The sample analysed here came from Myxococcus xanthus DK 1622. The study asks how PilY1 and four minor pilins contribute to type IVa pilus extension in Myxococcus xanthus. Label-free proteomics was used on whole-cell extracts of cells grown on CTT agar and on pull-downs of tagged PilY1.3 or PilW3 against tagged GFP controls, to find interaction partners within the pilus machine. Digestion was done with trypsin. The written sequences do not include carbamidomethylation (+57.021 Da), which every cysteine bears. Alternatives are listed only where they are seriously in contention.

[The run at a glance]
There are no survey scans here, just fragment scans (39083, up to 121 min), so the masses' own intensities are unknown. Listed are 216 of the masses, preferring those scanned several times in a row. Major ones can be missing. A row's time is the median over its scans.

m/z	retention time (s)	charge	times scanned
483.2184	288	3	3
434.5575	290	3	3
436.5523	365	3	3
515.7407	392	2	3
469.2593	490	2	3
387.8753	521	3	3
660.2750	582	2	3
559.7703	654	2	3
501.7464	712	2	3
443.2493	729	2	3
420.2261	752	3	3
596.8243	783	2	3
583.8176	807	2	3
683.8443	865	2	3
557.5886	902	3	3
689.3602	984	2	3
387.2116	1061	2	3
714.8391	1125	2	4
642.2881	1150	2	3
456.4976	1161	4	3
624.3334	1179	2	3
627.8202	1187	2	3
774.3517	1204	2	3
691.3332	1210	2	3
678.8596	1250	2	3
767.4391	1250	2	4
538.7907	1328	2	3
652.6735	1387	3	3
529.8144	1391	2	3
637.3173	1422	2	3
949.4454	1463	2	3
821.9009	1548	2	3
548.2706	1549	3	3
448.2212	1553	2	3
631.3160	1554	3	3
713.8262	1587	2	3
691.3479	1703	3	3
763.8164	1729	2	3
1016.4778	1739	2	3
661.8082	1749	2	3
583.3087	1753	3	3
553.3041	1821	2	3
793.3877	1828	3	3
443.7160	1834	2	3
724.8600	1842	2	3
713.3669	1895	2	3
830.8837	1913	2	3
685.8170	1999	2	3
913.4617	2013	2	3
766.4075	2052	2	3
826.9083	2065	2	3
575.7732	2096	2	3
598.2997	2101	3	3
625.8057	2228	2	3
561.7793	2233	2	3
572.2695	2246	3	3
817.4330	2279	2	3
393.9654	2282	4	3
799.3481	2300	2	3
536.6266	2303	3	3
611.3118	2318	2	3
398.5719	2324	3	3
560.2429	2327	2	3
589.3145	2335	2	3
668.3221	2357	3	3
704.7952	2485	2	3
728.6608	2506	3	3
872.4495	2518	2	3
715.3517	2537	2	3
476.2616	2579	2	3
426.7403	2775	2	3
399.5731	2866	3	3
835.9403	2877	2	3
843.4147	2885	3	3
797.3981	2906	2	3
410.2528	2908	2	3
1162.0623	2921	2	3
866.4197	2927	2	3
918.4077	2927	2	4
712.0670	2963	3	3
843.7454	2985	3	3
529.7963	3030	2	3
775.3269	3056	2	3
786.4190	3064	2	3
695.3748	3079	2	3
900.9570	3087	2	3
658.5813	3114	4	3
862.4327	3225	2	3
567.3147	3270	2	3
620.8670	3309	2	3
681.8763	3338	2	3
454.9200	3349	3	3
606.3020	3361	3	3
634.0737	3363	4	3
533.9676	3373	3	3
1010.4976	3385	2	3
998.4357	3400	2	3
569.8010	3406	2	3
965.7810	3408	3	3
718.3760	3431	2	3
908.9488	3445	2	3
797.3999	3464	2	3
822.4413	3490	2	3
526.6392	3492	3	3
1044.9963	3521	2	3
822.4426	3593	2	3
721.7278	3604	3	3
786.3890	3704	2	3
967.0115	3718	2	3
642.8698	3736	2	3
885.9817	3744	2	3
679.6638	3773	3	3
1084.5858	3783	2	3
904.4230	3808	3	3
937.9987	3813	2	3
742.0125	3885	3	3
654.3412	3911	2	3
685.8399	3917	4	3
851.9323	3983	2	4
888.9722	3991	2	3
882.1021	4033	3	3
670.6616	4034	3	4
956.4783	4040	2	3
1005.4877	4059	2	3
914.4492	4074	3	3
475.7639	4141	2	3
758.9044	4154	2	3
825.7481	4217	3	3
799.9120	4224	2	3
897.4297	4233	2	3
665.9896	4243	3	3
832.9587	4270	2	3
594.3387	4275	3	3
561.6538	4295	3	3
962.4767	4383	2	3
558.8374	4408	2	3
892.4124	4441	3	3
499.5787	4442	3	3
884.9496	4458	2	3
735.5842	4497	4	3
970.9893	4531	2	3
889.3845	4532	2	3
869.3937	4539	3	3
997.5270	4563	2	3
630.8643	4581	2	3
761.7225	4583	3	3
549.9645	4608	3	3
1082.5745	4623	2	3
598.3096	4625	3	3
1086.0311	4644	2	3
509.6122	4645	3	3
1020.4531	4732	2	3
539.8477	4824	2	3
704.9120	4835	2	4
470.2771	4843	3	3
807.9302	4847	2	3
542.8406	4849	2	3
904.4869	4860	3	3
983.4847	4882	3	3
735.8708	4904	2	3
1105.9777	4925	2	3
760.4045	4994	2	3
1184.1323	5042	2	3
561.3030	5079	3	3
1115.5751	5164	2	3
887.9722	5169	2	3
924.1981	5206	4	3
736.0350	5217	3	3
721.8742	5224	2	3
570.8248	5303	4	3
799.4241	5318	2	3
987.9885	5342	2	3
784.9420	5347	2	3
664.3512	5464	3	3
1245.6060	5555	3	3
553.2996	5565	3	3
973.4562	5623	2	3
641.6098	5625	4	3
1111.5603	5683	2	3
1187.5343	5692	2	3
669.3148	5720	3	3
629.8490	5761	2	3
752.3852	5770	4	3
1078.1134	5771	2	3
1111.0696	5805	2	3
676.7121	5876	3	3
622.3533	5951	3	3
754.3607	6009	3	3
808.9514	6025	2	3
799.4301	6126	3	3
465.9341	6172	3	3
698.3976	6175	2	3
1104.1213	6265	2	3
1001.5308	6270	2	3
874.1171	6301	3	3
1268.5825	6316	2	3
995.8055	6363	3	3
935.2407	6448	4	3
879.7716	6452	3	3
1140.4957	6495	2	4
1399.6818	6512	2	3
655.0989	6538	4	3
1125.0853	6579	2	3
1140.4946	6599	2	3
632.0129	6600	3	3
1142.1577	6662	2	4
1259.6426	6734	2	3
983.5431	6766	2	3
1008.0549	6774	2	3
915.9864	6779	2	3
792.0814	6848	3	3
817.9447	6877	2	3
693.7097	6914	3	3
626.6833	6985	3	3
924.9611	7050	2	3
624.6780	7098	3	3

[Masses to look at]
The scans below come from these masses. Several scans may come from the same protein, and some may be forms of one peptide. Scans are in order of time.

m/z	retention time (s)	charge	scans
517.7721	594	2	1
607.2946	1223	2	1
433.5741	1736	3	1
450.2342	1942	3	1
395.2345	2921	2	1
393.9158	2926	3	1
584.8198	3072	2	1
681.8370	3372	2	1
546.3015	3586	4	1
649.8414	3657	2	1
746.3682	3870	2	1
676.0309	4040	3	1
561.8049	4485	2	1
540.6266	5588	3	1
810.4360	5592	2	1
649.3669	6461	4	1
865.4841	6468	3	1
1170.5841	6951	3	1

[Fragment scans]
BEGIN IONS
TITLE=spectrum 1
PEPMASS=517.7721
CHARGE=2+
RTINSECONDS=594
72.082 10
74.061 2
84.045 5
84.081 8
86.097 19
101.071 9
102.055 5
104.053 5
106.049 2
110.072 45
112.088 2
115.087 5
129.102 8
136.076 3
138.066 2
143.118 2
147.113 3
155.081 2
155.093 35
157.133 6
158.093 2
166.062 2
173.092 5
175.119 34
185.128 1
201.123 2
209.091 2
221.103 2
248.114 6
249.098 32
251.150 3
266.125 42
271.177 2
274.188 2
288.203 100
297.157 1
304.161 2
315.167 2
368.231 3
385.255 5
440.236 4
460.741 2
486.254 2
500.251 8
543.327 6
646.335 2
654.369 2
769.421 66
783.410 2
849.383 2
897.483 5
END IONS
Candidate: HQPESAPLR
Match confidence: very strong
Assigned peaks:
- y1, 175.119
- y2, 288.203
- y3, 385.255
- y5, 543.327
- y7, 769.421
- y8, 897.483
- b2, 266.125
- y1-NH3, 158.093
- y2-NH3, 271.177
- y3-NH3, 368.231
- y8-H2O 2+, 440.236
- b2-H2O, 248.114
- b2-NH3, 249.098
- Imm-E-H2O, 84.045
- Imm-L/I, 86.097
- Imm-Q, 101.071
- Imm-E, 102.055
- Imm-H, 110.072
- Imm-R-NH3, 112.088

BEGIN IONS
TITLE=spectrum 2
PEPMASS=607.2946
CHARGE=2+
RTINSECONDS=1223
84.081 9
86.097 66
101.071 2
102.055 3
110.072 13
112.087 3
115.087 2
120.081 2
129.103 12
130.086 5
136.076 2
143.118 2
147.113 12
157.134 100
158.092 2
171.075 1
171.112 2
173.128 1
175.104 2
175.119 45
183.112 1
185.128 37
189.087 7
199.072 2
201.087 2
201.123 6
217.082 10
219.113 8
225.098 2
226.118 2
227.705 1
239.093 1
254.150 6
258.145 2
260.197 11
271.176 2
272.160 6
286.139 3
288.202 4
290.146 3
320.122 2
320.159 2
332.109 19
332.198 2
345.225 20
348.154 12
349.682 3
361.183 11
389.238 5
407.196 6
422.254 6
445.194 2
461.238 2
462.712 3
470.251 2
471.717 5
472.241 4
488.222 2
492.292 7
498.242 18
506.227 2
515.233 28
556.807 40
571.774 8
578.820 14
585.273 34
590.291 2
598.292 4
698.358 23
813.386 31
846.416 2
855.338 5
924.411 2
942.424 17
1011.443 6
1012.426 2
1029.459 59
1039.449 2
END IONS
Candidate: ALSEDLSHADR
Match confidence: very strong
Assigned peaks:
- y1, 175.119
- y2, 290.146
- y3, 361.183
- y4, 498.242
- y5, 585.273
- y6, 698.358
- y6 2+, 349.682
- y7, 813.386
- y7 2+, 407.196
- y8, 942.424
- y8 2+, 471.717
- y9, 1029.459
- y9 2+, 515.233
- y10 2+, 571.774
- b2, 185.128
- b3, 272.160
- y1-NH3, 158.092
- y8-H2O, 924.411
- y8-H2O 2+, 462.712
- y9-H2O, 1011.443
- y9-NH3, 1012.426
- y9-H2O 2+, 506.227
- b3-H2O, 254.150
- a2, 157.134
- prec-H2O 2+, 598.292
- internal-LS-CO, 173.128
- internal-LS-H2O, 183.112
- internal-SE-CO, 189.087
- internal-SE-H2O, 199.072
- internal-LS, 201.123
- internal-SE, 217.082
- internal-SH, 225.098
- internal-SED, 332.109
- internal-LSED, 445.194
- Imm-L/I, 86.097
- Imm-E, 102.055
- Imm-H, 110.072
- Imm-R-NH3, 112.087

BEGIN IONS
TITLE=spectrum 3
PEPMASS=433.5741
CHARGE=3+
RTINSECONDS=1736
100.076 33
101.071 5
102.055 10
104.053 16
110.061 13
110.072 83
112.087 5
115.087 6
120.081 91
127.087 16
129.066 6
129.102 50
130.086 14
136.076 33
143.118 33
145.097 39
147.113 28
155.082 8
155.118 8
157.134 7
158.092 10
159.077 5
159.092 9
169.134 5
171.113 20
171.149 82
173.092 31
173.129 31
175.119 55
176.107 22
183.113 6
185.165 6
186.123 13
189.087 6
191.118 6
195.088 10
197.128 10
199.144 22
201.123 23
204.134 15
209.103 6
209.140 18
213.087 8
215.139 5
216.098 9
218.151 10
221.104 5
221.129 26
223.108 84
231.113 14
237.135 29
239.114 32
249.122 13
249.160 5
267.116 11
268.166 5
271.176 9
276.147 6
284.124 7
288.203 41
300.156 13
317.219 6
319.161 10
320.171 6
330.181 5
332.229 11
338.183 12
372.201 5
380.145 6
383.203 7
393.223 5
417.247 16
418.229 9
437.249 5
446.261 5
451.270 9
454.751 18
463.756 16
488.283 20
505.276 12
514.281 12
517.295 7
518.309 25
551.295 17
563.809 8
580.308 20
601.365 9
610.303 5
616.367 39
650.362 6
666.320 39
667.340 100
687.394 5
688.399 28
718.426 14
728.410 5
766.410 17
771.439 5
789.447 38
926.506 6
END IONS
Candidate: ATVTHTSLAEIR
Match confidence: very strong
Assigned peaks:
- y1, 175.119
- y2, 288.203
- y3, 417.247
- y4, 488.283
- y5, 601.365
- y6, 688.399
- y7, 789.447
- y8, 926.506
- y8 2+, 463.756
- y9 2+, 514.281
- y10 2+, 563.809
- b2, 173.092
- y1-NH3, 158.092
- y2-NH3, 271.176
- y7-H2O, 771.439
- y8-H2O 2+, 454.751
- y9-H2O 2+, 505.276
- b2-H2O, 155.082
- a2, 145.097
- internal-VTH-H2O, 320.171
- internal-VTH, 338.183
- Imm-E, 102.055
- Imm-H, 110.072
- Imm-R-NH3, 112.087

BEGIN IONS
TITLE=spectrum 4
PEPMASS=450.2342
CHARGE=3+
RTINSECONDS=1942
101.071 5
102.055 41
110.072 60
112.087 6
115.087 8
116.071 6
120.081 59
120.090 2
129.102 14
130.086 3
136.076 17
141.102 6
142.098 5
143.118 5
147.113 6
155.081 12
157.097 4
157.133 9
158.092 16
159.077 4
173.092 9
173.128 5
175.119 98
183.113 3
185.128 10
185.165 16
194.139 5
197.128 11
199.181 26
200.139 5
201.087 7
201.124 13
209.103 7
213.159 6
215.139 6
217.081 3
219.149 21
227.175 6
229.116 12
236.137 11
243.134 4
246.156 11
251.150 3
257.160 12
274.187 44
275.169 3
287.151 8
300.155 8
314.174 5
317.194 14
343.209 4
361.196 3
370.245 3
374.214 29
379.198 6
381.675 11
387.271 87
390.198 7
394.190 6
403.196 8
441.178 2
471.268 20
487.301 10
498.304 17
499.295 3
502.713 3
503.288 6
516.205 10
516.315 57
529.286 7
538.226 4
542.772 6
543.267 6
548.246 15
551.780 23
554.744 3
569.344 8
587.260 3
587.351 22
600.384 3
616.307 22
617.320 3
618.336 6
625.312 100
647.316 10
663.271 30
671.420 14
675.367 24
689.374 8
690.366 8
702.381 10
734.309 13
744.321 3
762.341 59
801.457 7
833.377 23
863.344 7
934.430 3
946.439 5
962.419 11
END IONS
Candidate: VFREDDAELVR
Match confidence: very strong
Assigned peaks:
- y1, 175.119
- y2, 274.187
- y3, 387.271
- y3 2+, 194.139
- y4, 516.315
- y5, 587.351
- y6, 702.381
- y8, 946.439
- y9 2+, 551.780
- y10 2+, 625.312
- b5, 647.316
- b6, 762.341
- b6 2+, 381.675
- b7, 833.377
- b8, 962.419
- y1-NH3, 158.092
- y2-NH3, 257.160
- y3-NH3, 370.245
- y4-H2O, 498.304
- y5-H2O, 569.344
- y9-H2O 2+, 542.772
- y9-NH3 2+, 543.267
- y10-H2O 2+, 616.307
- a2, 219.149
- a8, 934.430
- internal-AE-CO, 173.092
- internal-LV-CO, 185.165
- internal-AE, 201.087
- internal-LV, 213.159
- internal-EL-CO, 215.139
- internal-EL, 243.134
- internal-AEL, 314.174
- internal-REDD, 516.205
- internal-FRED, 548.246
- Imm-E, 102.055
- Imm-R-NH3, 112.087
- Imm-F, 120.081
Probable co-eluting peptide: NIHQEDYAHAFPGAAR [z=4] - y2 246.156, y3 317.194, y4 374.214, y5 471.268, y6 618.336, y7 689.374

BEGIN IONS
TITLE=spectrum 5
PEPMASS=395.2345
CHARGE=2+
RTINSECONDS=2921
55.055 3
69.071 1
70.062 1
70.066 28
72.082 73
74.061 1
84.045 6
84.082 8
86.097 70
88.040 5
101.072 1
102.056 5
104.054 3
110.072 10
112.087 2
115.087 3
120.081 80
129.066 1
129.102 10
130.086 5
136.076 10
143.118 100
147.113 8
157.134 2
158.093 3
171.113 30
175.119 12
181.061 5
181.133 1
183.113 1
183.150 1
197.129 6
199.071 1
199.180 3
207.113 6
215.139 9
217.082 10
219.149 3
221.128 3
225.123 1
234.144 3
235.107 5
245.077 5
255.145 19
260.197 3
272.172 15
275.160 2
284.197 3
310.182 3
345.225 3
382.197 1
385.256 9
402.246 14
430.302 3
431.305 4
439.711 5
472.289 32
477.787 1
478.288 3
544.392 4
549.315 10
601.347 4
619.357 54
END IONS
Candidate: AVFSIPR
Match confidence: very strong
Assigned peaks:
- y1, 175.119
- y2, 272.172
- y3, 385.256
- y4, 472.289
- y5, 619.357
- y5 2+, 310.182
- b2, 171.113
- y1-NH3, 158.093
- y2-NH3, 255.145
- y5-H2O, 601.347
- a2, 143.118
- internal-FS-CO, 207.113
- internal-FS, 235.107
- Imm-P, 70.066
- Imm-V, 72.082
- Imm-L/I, 86.097
- Imm-R-NH3, 112.087
- Imm-F, 120.081

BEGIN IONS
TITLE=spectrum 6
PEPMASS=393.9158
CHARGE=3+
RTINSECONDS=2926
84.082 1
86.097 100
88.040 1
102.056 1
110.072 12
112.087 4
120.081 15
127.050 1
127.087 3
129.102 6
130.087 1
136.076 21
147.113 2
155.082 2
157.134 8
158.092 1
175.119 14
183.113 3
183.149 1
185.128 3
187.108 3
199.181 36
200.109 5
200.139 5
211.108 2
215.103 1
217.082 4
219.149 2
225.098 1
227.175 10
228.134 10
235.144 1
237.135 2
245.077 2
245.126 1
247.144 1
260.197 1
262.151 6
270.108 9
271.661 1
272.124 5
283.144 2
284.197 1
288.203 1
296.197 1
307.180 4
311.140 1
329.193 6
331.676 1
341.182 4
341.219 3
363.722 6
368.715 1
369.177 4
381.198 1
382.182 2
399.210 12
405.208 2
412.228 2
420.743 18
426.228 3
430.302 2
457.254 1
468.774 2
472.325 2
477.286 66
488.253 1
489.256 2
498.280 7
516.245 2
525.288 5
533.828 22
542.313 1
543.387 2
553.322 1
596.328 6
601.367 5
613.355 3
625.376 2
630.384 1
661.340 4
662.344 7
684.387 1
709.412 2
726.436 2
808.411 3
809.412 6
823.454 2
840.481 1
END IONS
Candidate: LLLNLAGRPGR
Match confidence: very strong
Assigned peaks:
- y1, 175.119
- y3, 329.193
- y5, 542.313
- y5 2+, 271.661
- y6, 613.355
- y6 2+, 307.180
- y7, 726.436
- y7 2+, 363.722
- y8, 840.481
- y8 2+, 420.743
- y9 2+, 477.286
- y10 2+, 533.828
- b2, 227.175
- y1-NH3, 158.092
- y5-NH3, 525.288
- y6-NH3, 596.328
- y7-NH3, 709.412
- y8-NH3, 823.454
- y8-NH3 2+, 412.228
- y9-NH3 2+, 468.774
- a2, 199.181
- internal-PG-CO, 127.087
- internal-PG, 155.082
- internal-LA-CO, 157.134
- internal-LA, 185.128
- internal-LN-CO, 200.139
- internal-LN, 228.134
- internal-LLN, 341.219
- Imm-L/I, 86.097
- Imm-R-NH3, 112.087

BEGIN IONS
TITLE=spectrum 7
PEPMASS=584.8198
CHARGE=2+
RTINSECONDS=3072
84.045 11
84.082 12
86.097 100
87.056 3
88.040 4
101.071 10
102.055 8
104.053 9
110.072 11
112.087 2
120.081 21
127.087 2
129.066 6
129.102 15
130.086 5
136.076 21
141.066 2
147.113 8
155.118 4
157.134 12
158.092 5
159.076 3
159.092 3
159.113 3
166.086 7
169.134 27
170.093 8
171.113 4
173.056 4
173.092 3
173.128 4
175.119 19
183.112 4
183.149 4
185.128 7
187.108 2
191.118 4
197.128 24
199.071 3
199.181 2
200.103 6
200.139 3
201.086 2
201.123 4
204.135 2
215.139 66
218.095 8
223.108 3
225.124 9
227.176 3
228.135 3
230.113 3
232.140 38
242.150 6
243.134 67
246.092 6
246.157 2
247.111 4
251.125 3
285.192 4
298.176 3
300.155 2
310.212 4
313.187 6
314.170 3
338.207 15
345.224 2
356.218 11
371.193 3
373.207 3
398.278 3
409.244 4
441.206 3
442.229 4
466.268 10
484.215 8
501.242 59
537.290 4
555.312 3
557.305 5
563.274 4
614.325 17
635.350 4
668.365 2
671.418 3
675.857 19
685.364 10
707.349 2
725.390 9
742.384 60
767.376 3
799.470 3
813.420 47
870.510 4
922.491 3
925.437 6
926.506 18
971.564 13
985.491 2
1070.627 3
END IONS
Candidate: ELLAGALPGDGR
Match confidence: very strong
Assigned peaks:
- y1, 175.119
- y2, 232.140
- y5, 501.242
- y6, 614.325
- y7, 685.364
- y8, 742.384
- y9, 813.420
- y10, 926.506
- b2, 243.134
- b3, 356.218
- b6, 555.312
- y1-NH3, 158.092
- y5-NH3, 484.215
- b2-H2O, 225.124
- b3-H2O, 338.207
- b4-H2O, 409.244
- b5-H2O, 466.268
- a1, 102.055
- a2, 215.139
- internal-AG-CO, 101.071
- internal-AG, 129.066
- internal-LA-CO, 157.134
- internal-GD, 173.056
- internal-LA, 185.128
- internal-LL-CO, 199.181
- internal-AGA, 200.103
- internal-LL, 227.176
- internal-LAG, 242.150
- internal-LAGA, 313.187
- Imm-E-H2O, 84.045
- Imm-L/I, 86.097
- Imm-D, 88.040
- Imm-R-NH3, 112.087

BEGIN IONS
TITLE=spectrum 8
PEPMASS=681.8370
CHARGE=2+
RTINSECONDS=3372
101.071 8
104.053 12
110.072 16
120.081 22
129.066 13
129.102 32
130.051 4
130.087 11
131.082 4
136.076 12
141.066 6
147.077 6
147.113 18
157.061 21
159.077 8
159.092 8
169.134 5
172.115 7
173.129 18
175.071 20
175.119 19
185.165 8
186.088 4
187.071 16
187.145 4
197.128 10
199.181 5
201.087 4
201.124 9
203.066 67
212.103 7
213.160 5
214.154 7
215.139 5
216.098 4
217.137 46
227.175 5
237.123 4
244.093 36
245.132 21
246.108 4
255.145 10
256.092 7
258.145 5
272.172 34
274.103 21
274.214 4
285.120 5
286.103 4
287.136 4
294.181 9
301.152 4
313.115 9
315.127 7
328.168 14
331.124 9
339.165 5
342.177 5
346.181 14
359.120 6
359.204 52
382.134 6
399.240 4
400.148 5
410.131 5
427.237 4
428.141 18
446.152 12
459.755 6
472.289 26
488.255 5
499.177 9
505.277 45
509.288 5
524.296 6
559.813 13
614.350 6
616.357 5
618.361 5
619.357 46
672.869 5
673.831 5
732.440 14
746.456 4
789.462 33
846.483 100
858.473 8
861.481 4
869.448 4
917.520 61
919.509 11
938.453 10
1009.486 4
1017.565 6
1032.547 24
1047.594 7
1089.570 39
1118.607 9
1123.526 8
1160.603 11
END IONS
Candidate: SDAGDAGGLFLSPR
Match confidence: very strong
Assigned peaks:
- y1, 175.119
- y2, 272.172
- y3, 359.204
- y4, 472.289
- y5, 619.357
- y6, 732.440
- y7, 789.462
- y8, 846.483
- y9, 917.520
- y10, 1032.547
- y11, 1089.570
- y12, 1160.603
- b2, 203.066
- b3, 274.103
- b4, 331.124
- b5, 446.152
- y2-NH3, 255.145
- y3-NH3, 342.177
- b3-H2O, 256.092
- b4-H2O, 313.115
- b5-H2O, 428.141
- b6-H2O, 499.177
- a2, 175.071
- a3, 246.108
- internal-AG-CO, 101.071
- internal-AG, 129.066
- internal-DA-CO, 159.077
- internal-LS-CO, 173.129
- internal-AGG, 186.088
- internal-DA, 187.071
- internal-LS, 201.124
- internal-DAG, 244.093
- internal-DAGD, 359.120
- Imm-F, 120.081
Probable co-eluting peptide: MLTVGDKIPNFK [z=2] - y1 147.113, b2 245.132, y2 294.181, b3 346.181, y4 505.277, y5 618.361, y6 746.456, b8 858.473, y7 861.481

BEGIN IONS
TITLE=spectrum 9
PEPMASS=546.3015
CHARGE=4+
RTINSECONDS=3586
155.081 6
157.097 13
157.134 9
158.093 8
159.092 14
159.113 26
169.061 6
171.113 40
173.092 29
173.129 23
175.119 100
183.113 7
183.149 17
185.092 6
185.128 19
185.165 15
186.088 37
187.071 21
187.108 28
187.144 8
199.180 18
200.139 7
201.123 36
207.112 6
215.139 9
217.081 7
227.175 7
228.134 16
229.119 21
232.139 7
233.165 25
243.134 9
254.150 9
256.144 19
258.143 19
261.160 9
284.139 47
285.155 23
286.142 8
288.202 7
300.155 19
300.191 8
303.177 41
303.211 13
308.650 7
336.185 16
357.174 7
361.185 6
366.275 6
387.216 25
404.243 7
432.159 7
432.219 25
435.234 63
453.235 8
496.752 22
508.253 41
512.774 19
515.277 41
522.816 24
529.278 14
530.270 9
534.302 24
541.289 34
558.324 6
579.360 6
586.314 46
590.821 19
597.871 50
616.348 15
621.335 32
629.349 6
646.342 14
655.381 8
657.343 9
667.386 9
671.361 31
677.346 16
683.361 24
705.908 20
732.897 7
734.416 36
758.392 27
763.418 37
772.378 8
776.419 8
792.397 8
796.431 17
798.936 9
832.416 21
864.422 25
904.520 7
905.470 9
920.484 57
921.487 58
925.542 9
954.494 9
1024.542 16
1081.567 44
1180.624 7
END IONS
Candidate: RVMQAADTDIRPLVALEQR
Match confidence: very strong
Assigned peaks:
- y1, 175.119
- y2, 303.177
- y3, 432.219
- y5, 616.348
- y8, 925.542
- y10 2+, 597.871
- y11 2+, 655.381
- y12 2+, 705.908
- y13 2+, 763.418
- y14 2+, 798.936
- b3, 387.216
- b4, 515.277
- b4 2+, 258.143
- b5, 586.314
- b6, 657.343
- b7, 772.378
- y1-NH3, 158.093

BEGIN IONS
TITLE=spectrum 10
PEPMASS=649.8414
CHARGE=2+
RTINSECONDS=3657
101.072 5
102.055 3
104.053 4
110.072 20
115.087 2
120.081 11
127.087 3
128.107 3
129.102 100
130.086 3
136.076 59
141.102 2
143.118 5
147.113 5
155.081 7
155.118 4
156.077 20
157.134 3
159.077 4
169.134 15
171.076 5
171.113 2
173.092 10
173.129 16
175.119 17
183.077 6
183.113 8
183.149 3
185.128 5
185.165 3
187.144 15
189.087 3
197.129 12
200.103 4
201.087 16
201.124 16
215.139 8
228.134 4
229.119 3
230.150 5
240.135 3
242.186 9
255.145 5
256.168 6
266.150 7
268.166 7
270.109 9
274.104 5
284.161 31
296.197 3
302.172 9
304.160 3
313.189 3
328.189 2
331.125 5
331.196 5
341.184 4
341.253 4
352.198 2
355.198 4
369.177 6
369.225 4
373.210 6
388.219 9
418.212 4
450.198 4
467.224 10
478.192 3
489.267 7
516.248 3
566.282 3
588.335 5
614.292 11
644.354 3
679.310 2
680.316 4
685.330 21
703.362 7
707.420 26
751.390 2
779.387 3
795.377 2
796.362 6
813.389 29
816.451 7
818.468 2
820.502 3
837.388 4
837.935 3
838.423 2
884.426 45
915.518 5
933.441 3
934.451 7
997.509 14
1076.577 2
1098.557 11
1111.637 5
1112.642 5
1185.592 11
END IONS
Candidate: ISTLAQAFYER
Match confidence: very strong
Assigned peaks:
- y1, 175.119
- y2, 304.160
- y3, 467.224
- y4, 614.292
- y5, 685.330
- y6, 813.389
- y7, 884.426
- y8, 997.509
- y9, 1098.557
- y10, 1185.592
- b2, 201.124
- b3, 302.172
- y3-NH3, 450.198
- y6-H2O, 795.377
- y6-NH3, 796.362
- b2-H2O, 183.113
- b3-H2O, 284.161
- a2, 173.129
- internal-LAQ, 313.189
- internal-STLA, 373.210
- Imm-Q, 101.072
- Imm-E, 102.055
- Imm-F, 120.081
- Imm-Y, 136.076
Probable co-eluting peptide: LKVTGDLTMHGVTKPVVLDVTGPSK [z=4] - y1 147.113, b2 242.186, y3 331.196, b3 341.253, y4 388.219, y5 489.267, y6 588.335, y7 703.362, y8 816.451, y9 915.518, y11 1111.637

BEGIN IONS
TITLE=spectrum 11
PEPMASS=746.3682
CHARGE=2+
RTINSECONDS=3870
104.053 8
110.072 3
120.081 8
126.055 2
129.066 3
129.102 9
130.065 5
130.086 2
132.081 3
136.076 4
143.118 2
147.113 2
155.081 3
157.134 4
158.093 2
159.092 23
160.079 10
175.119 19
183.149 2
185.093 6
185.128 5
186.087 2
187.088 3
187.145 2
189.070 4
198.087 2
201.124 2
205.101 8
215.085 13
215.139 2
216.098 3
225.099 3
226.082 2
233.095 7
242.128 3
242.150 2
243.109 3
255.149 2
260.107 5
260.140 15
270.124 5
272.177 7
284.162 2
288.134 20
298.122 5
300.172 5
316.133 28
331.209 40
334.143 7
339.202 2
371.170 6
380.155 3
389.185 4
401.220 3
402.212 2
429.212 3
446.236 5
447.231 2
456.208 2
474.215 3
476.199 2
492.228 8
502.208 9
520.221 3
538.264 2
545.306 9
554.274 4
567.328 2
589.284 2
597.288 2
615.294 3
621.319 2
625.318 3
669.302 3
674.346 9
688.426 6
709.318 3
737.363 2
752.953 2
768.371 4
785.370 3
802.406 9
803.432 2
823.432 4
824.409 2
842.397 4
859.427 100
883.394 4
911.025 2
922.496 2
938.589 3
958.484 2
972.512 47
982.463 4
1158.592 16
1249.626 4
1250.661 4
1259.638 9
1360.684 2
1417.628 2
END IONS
Candidate: MTTWLGQEVDGVR
Match confidence: very strong
Assigned peaks:
- y1, 175.119
- y3, 331.209
- y4, 446.236
- y5, 545.306
- y6, 674.346
- y7, 802.406
- y8, 859.427
- y9, 972.512
- y10, 1158.592
- y11, 1259.638
- y12, 1360.684
- b2, 233.095
- b3, 334.143
- b4, 520.221
- y1-NH3, 158.093
- y4-NH3, 429.212
- y8-NH3, 842.397
- y11-H2O 2+, 621.319
- b2-H2O, 215.085
- b3-H2O, 316.133
- b4-H2O, 502.208
- b5-H2O, 615.294
- a2, 205.101
- a4, 492.228
- prec-H2O 2+, 737.363
- internal-GQ, 186.087
- internal-TW-CO, 260.140
- internal-TW-H2O, 270.124
- internal-WL-CO, 272.177
- internal-TW, 288.134
- internal-WL, 300.172
- internal-TTW-H2O, 371.170
- internal-TTW, 389.185
- internal-TWL, 401.220
- Imm-M, 104.053
- Imm-W, 159.092

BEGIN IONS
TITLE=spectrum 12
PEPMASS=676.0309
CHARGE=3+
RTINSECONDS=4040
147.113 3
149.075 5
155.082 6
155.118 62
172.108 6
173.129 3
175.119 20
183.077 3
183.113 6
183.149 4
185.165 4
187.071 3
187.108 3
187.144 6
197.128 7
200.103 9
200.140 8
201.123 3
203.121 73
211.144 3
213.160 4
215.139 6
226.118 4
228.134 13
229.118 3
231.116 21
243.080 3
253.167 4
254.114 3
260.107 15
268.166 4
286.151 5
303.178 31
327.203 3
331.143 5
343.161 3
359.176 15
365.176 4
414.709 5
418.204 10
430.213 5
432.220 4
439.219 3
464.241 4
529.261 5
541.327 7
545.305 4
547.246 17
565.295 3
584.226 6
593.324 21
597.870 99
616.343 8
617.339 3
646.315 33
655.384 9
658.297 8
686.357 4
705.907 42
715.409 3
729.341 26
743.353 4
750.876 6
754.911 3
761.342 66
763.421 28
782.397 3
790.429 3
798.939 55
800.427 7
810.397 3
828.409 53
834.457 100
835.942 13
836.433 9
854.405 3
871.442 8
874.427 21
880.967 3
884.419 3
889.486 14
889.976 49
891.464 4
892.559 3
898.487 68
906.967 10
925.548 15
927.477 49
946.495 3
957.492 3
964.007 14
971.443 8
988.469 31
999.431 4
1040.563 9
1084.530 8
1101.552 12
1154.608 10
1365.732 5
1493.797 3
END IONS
Compared with scan 9, this peptide measures about 156.11 Da lighter. The peaks in common include scan 9's y3, y5, y8, y10 2+, y11 2+, y12 2+, y13 2+ and y14 2+. Moved by the same mass: scan 9's b3 to 231.116 (b2 here), b4 to 359.176 (b3 here), b5 to 430.213 (b4 here).
Candidate: VMQAADTDIRPLVALEQR
Match confidence: very strong
Assigned peaks:
- y1, 175.119
- y2, 303.178
- y3, 432.220
- y4, 545.305
- y5, 616.343
- y6, 715.409
- y8, 925.548
- y9 2+, 541.327
- y10 2+, 597.870
- y11 2+, 655.384
- y12 2+, 705.907
- y13 2+, 763.421
- y14 2+, 798.939
- y15 2+, 834.457
- y16 2+, 898.487
- y17 2+, 964.007
- b2, 231.116
- b3, 359.176
- b4, 430.213
- y2-NH3, 286.151
- y13-NH3 2+, 754.911
- y14-NH3 2+, 790.429
- y16-H2O 2+, 889.486
- y16-NH3 2+, 889.976
- a2, 203.121
- internal-QA-CO, 172.108
- internal-PL-CO, 183.149
- internal-LV-CO, 185.165
- internal-AD, 187.071
- internal-QA, 200.103
- internal-DI-CO, 201.123
- internal-PL, 211.144
- internal-LV, 213.160
- internal-DI, 229.118
- internal-MQ, 260.107
- internal-MQA, 331.143

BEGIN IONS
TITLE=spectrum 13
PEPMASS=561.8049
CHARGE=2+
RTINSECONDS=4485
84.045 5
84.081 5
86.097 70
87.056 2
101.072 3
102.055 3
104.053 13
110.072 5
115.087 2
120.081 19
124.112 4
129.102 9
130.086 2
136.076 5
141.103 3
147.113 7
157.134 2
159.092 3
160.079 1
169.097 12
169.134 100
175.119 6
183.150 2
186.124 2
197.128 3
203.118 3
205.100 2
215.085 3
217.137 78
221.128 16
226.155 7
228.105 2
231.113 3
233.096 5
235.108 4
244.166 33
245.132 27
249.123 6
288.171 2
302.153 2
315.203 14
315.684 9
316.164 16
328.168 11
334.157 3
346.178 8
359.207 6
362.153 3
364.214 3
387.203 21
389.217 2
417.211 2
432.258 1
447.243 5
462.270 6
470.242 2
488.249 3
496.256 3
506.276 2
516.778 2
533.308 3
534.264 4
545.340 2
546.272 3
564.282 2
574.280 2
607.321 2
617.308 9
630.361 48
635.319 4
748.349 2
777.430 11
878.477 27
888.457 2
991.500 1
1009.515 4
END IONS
Candidate: LMTFPAFAPK
Match confidence: very strong
Assigned peaks:
- y1, 147.113
- y2, 244.166
- y3, 315.203
- y4, 462.270
- y5, 533.308
- y6, 630.361
- y6 2+, 315.684
- y7, 777.430
- y7 2+, 389.217
- y8, 878.477
- y9, 1009.515
- b2, 245.132
- b3, 346.178
- y1-H2O, 129.102
- y1-NH3, 130.086
- y2-H2O, 226.155
- y9-H2O, 991.500
- y9-H2O 2+, 496.256
- b3-H2O, 328.168
- a2, 217.137
- internal-PA-CO, 141.103
- internal-PA, 169.097
- internal-MT-CO, 205.100
- internal-MT-H2O, 215.085
- internal-TF-CO, 221.128
- internal-TF-H2O, 231.113
- internal-MT, 233.096
- internal-TF, 249.123
- internal-FPA, 316.164
- internal-PAFA, 387.203
- internal-TFPA, 417.211
- Imm-K-NH3, 84.081
- Imm-L/I, 86.097
- Imm-M, 104.053
- Imm-F, 120.081

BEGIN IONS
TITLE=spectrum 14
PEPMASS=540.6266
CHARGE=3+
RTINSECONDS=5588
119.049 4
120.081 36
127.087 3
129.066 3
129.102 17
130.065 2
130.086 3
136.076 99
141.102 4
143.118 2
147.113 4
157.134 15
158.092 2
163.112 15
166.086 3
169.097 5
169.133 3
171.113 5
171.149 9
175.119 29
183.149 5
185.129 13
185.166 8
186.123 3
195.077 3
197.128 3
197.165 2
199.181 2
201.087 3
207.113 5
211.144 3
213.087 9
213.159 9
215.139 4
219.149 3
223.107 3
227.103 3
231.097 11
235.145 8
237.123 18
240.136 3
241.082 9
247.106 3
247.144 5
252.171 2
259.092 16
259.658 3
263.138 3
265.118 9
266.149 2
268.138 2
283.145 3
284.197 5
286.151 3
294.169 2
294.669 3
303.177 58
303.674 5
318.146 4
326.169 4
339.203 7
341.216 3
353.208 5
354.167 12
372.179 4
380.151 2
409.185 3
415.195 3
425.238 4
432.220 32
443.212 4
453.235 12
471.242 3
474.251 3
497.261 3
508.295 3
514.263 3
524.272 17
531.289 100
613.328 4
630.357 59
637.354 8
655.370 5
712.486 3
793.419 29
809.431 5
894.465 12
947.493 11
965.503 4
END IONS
Candidate: EELVALATYVVEQR
Match confidence: very strong
Assigned peaks:
- y1, 175.119
- y2, 303.177
- y3, 432.220
- y4, 531.289
- y4 2+, 266.149
- y5, 630.357
- y6, 793.419
- y7, 894.465
- y8, 965.503
- b2, 259.092
- b3, 372.179
- b4, 471.242
- b6, 655.370
- y1-NH3, 158.092
- y2-NH3, 286.151
- y3-NH3, 415.195
- y4-NH3, 514.263
- y5-NH3, 613.328
- y8-H2O, 947.493
- y8-H2O 2+, 474.251
- b2-H2O, 241.082
- b3-H2O, 354.167
- b4-H2O, 453.235
- b5-H2O, 524.272
- b6-H2O, 637.354
- b8-H2O, 809.431
- a2, 231.097
- internal-VA-CO, 143.118
- internal-AL-CO, 157.134
- internal-VA, 171.113
- internal-AL, 185.129
- internal-LV-CO, 185.166
- internal-LV, 213.159
- internal-YV-CO, 235.145
- internal-TY-CO, 237.123
- internal-TY-H2O, 247.106
- internal-YV, 263.138
- internal-TY, 265.118
- internal-LVA, 284.197
- Imm-Y, 136.076

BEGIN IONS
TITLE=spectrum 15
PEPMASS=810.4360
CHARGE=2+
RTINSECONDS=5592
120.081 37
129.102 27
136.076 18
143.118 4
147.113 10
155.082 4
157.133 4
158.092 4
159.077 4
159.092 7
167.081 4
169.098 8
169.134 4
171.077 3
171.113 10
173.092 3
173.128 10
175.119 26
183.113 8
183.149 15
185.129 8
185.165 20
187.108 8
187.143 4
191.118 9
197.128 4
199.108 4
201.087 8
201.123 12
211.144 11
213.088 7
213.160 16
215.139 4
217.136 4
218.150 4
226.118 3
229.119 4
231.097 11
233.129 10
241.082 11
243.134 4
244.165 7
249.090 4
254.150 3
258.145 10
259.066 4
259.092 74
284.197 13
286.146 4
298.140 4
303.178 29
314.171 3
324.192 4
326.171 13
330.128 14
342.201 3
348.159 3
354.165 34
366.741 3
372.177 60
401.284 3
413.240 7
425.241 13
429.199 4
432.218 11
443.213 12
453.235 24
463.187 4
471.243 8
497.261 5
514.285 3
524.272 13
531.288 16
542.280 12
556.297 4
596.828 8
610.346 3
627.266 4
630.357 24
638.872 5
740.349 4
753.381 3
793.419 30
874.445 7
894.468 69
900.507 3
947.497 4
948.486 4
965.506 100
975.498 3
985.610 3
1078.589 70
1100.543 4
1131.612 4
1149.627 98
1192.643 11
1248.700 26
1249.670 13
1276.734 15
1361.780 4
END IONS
Same neutral mass as scan 14, in a different charge state and at about the same time. The peaks in common include that scan's y1, y2, y3, y4, y5, y6, y7 and y8.
Candidate: EELVALATYVVEQR
Match confidence: very strong
Assigned peaks:
- y1, 175.119
- y2, 303.178
- y3, 432.218
- y4, 531.288
- y5, 630.357
- y6, 793.419
- y7, 894.468
- y8, 965.506
- y9, 1078.589
- y10, 1149.627
- y11, 1248.700
- y12, 1361.780
- b2, 259.092
- b3, 372.177
- b4, 471.243
- b5, 542.280
- y1-NH3, 158.092
- y8-H2O, 947.497
- y8-NH3, 948.486
- y10-H2O, 1131.612
- b2-H2O, 241.082
- b3-H2O, 354.165
- b4-H2O, 453.235
- b5-H2O, 524.272
- a2, 231.097
- a5, 514.285
- internal-VA-CO, 143.118
- internal-AT-H2O, 155.082
- internal-AL-CO, 157.133
- internal-VA, 171.113
- internal-AT, 173.092
- internal-AL, 185.129
- internal-LV-CO, 185.165
- internal-VE-CO, 201.123
- internal-LV, 213.160
- internal-EL-CO, 215.139
- internal-VE, 229.119
- internal-EL, 243.134
- internal-LVA, 284.197
- internal-ELV-H2O, 324.192
- internal-ELV, 342.201
- internal-ELVA, 413.240
- Imm-Y, 136.076

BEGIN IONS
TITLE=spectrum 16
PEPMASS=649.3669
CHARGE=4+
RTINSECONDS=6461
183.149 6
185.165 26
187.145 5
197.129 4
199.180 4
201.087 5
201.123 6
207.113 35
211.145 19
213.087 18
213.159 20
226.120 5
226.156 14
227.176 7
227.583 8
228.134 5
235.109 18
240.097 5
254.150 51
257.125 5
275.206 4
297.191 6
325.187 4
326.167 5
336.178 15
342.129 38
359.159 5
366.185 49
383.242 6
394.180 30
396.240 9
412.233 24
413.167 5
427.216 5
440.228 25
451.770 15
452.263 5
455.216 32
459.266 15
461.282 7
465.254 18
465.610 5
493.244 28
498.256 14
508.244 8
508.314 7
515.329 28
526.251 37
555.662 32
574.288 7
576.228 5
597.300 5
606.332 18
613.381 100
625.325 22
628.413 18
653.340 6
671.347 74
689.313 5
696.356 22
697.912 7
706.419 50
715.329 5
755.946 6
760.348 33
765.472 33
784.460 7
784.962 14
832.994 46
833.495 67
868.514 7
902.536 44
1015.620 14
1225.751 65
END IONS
Candidate: YAPDELAVAPGVWPLIHHLGVALR
Match confidence: strong
Assigned peaks:
- y5, 515.329
- y6, 628.413
- y7, 765.472
- y7 2+, 383.242
- y8, 902.536
- y8 2+, 451.770
- y9, 1015.620
- y9 2+, 508.314
- y11, 1225.751
- y11 2+, 613.381
- y12 2+, 706.419
- y13 2+, 755.946
- y14 2+, 784.460
- y15 2+, 832.994
- y15 3+, 555.662
- y16 2+, 868.514
- b2, 235.109
- b5, 576.228
- b6, 689.313
- b7, 760.348
- y12-NH3 2+, 697.912
- a2, 207.113
- internal-PL-CO, 183.149
- internal-LI-CO, 199.180
- internal-PL, 211.145
- internal-PD, 213.087
- internal-APG, 226.120
- internal-LI, 227.176
- internal-GVA, 228.134
- internal-PGV, 254.150
- internal-VAPG, 325.187
- internal-PDE, 342.129
- internal-APDE, 413.167
- internal-PGVW, 440.228
- internal-PDEL, 455.216
- internal-PDELA, 526.251
- y15 2+ isotope, 833.495

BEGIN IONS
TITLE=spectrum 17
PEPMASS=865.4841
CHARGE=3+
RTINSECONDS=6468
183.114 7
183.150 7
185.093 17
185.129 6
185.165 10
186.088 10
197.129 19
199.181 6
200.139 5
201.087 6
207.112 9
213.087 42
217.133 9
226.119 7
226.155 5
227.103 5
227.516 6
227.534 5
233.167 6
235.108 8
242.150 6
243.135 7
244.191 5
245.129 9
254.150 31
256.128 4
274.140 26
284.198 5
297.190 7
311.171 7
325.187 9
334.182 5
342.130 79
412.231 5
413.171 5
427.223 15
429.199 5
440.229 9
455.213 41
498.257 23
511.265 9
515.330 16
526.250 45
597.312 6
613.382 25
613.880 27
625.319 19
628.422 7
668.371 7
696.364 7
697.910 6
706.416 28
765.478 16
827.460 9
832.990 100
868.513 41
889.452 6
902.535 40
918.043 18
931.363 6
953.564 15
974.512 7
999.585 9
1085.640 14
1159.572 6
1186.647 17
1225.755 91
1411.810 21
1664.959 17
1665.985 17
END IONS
Same neutral mass as scan 16, in a different charge state and at about the same time. Recurring here: scan 16's y6, y7, y8, y11, y11 2+, y12 2+, y15 2+ and y16 2+.
Candidate: YAPDELAVAPGVWPLIHHLGVALR
Match confidence: strong
Assigned peaks:
- y5, 515.330
- y6, 628.422
- y7, 765.478
- y8, 902.535
- y11, 1225.755
- y11 2+, 613.382
- y12, 1411.810
- y12 2+, 706.416
- y15, 1664.959
- y15 2+, 832.990
- y16 2+, 868.513
- y17 2+, 918.043
- y18 2+, 953.564
- b2, 235.108
- y12-NH3 2+, 697.910
- a2, 207.112
- internal-APG, 226.119
- internal-AVA, 242.150
- internal-PGV, 254.150
- internal-LAV, 284.198
- internal-VAPG, 325.187
- internal-PDE, 342.130
- internal-DELA, 429.199
- internal-PGVW, 440.229
- internal-PDEL, 455.213
- internal-PDELA, 526.250
- internal-PDELAV, 625.319
- y11 2+ isotope, 613.880

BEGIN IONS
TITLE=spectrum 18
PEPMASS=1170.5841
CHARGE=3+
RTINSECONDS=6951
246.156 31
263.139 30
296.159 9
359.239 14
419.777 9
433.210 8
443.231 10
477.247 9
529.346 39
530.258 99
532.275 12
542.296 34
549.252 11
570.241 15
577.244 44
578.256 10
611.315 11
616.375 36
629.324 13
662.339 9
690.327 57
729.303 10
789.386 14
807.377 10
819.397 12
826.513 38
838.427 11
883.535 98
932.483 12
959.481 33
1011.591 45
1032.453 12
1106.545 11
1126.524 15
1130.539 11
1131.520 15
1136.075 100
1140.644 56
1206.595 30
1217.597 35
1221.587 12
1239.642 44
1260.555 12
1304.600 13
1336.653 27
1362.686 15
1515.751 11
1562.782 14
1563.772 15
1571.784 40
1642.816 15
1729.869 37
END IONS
Candidate: VYVSTPCYGVLPPTFVSAGCDVEQGPLSGLLAR
Match confidence: very strong
Assigned peaks:
- y2, 246.156
- y3, 359.239
- y5, 529.346
- y6, 616.375
- y8, 826.513
- y9, 883.535
- y10, 1011.591
- y11, 1140.644
- y15, 1571.784
- y16, 1642.816
- y17, 1729.869
- y22 2+, 1136.075
- b2, 263.139
- b7, 807.377
- b10, 1126.524
- b12, 1336.653
- b5-H2O, 532.275
- b6-H2O, 629.324
- b11-H2O, 1221.587
- internal-PPT, 296.159
- internal-PPTF, 443.231
- internal-PPTFV, 542.296
- internal-PCYGV, 577.244
- internal-PCYGVL, 690.327

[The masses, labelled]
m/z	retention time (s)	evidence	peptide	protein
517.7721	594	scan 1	HQPESAPLR	S-adenosyl-L-methionine: L-methionine S-methyltransferase (Q1DD90)
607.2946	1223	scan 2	ALSEDLSHADR	S-adenosyl-L-methionine: L-methionine S-methyltransferase (Q1DD90)
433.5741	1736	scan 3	ATVTHTSLAEIR	S-adenosyl-L-methionine: L-methionine S-methyltransferase (Q1DD90)
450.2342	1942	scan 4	VFREDDAELVR	S-adenosyl-L-methionine: L-methionine S-methyltransferase (Q1DD90)
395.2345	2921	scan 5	AVFSIPR	S-adenosyl-L-methionine: L-methionine S-methyltransferase (Q1DD90)
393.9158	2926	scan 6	LLLNLAGRPGR	S-adenosyl-L-methionine: L-methionine S-methyltransferase (Q1DD90)
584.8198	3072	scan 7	ELLAGALPGDGR	S-adenosyl-L-methionine: L-methionine S-methyltransferase (Q1DD90)
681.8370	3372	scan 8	SDAGDAGGLFLSPR	S-adenosyl-L-methionine: L-methionine S-methyltransferase (Q1DD90)
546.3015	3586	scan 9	RVMQAADTDIRPLVALEQR	S-adenosyl-L-methionine: L-methionine S-methyltransferase (Q1DD90)
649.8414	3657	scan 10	ISTLAQAFYER	S-adenosyl-L-methionine: L-methionine S-methyltransferase (Q1DD90)
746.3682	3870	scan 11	MTTWLGQEVDGVR	S-adenosyl-L-methionine: L-methionine S-methyltransferase (Q1DD90)
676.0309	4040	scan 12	VMQAADTDIRPLVALEQR	S-adenosyl-L-methionine: L-methionine S-methyltransferase (Q1DD90)
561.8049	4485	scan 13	LMTFPAFAPK	S-adenosyl-L-methionine: L-methionine S-methyltransferase (Q1DD90)
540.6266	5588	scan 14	EELVALATYVVEQR	S-adenosyl-L-methionine: L-methionine S-methyltransferase (Q1DD90)
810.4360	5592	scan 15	EELVALATYVVEQR	S-adenosyl-L-methionine: L-methionine S-methyltransferase (Q1DD90)
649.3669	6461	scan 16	YAPDELAVAPGVWPLIHHLGVALR	S-adenosyl-L-methionine: L-methionine S-methyltransferase (Q1DD90)
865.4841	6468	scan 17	YAPDELAVAPGVWPLIHHLGVALR	S-adenosyl-L-methionine: L-methionine S-methyltransferase (Q1DD90)
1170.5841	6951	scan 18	VYVSTPCYGVLPPTFVSAGCDVEQGPLSGLLAR	S-adenosyl-L-methionine: L-methionine S-methyltransferase (Q1DD90)

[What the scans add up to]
- Scans 1, 2, 3, 4, 5, 6, 7, 8, 9, 10, 11, 12, 13, 14, 15, 16, 17 and 18: 16 peptides of S-adenosyl-L-methionine: L-methionine S-methyltransferase (MXAN_1123, Q1DD90). These scans cover residues 17-27, 44-52, 239-249, 270-288, 459-470, 584-594, 631-651, 701-724, 733-765, 792-805, 931-969 and 1001-1007 of its 1031 residues.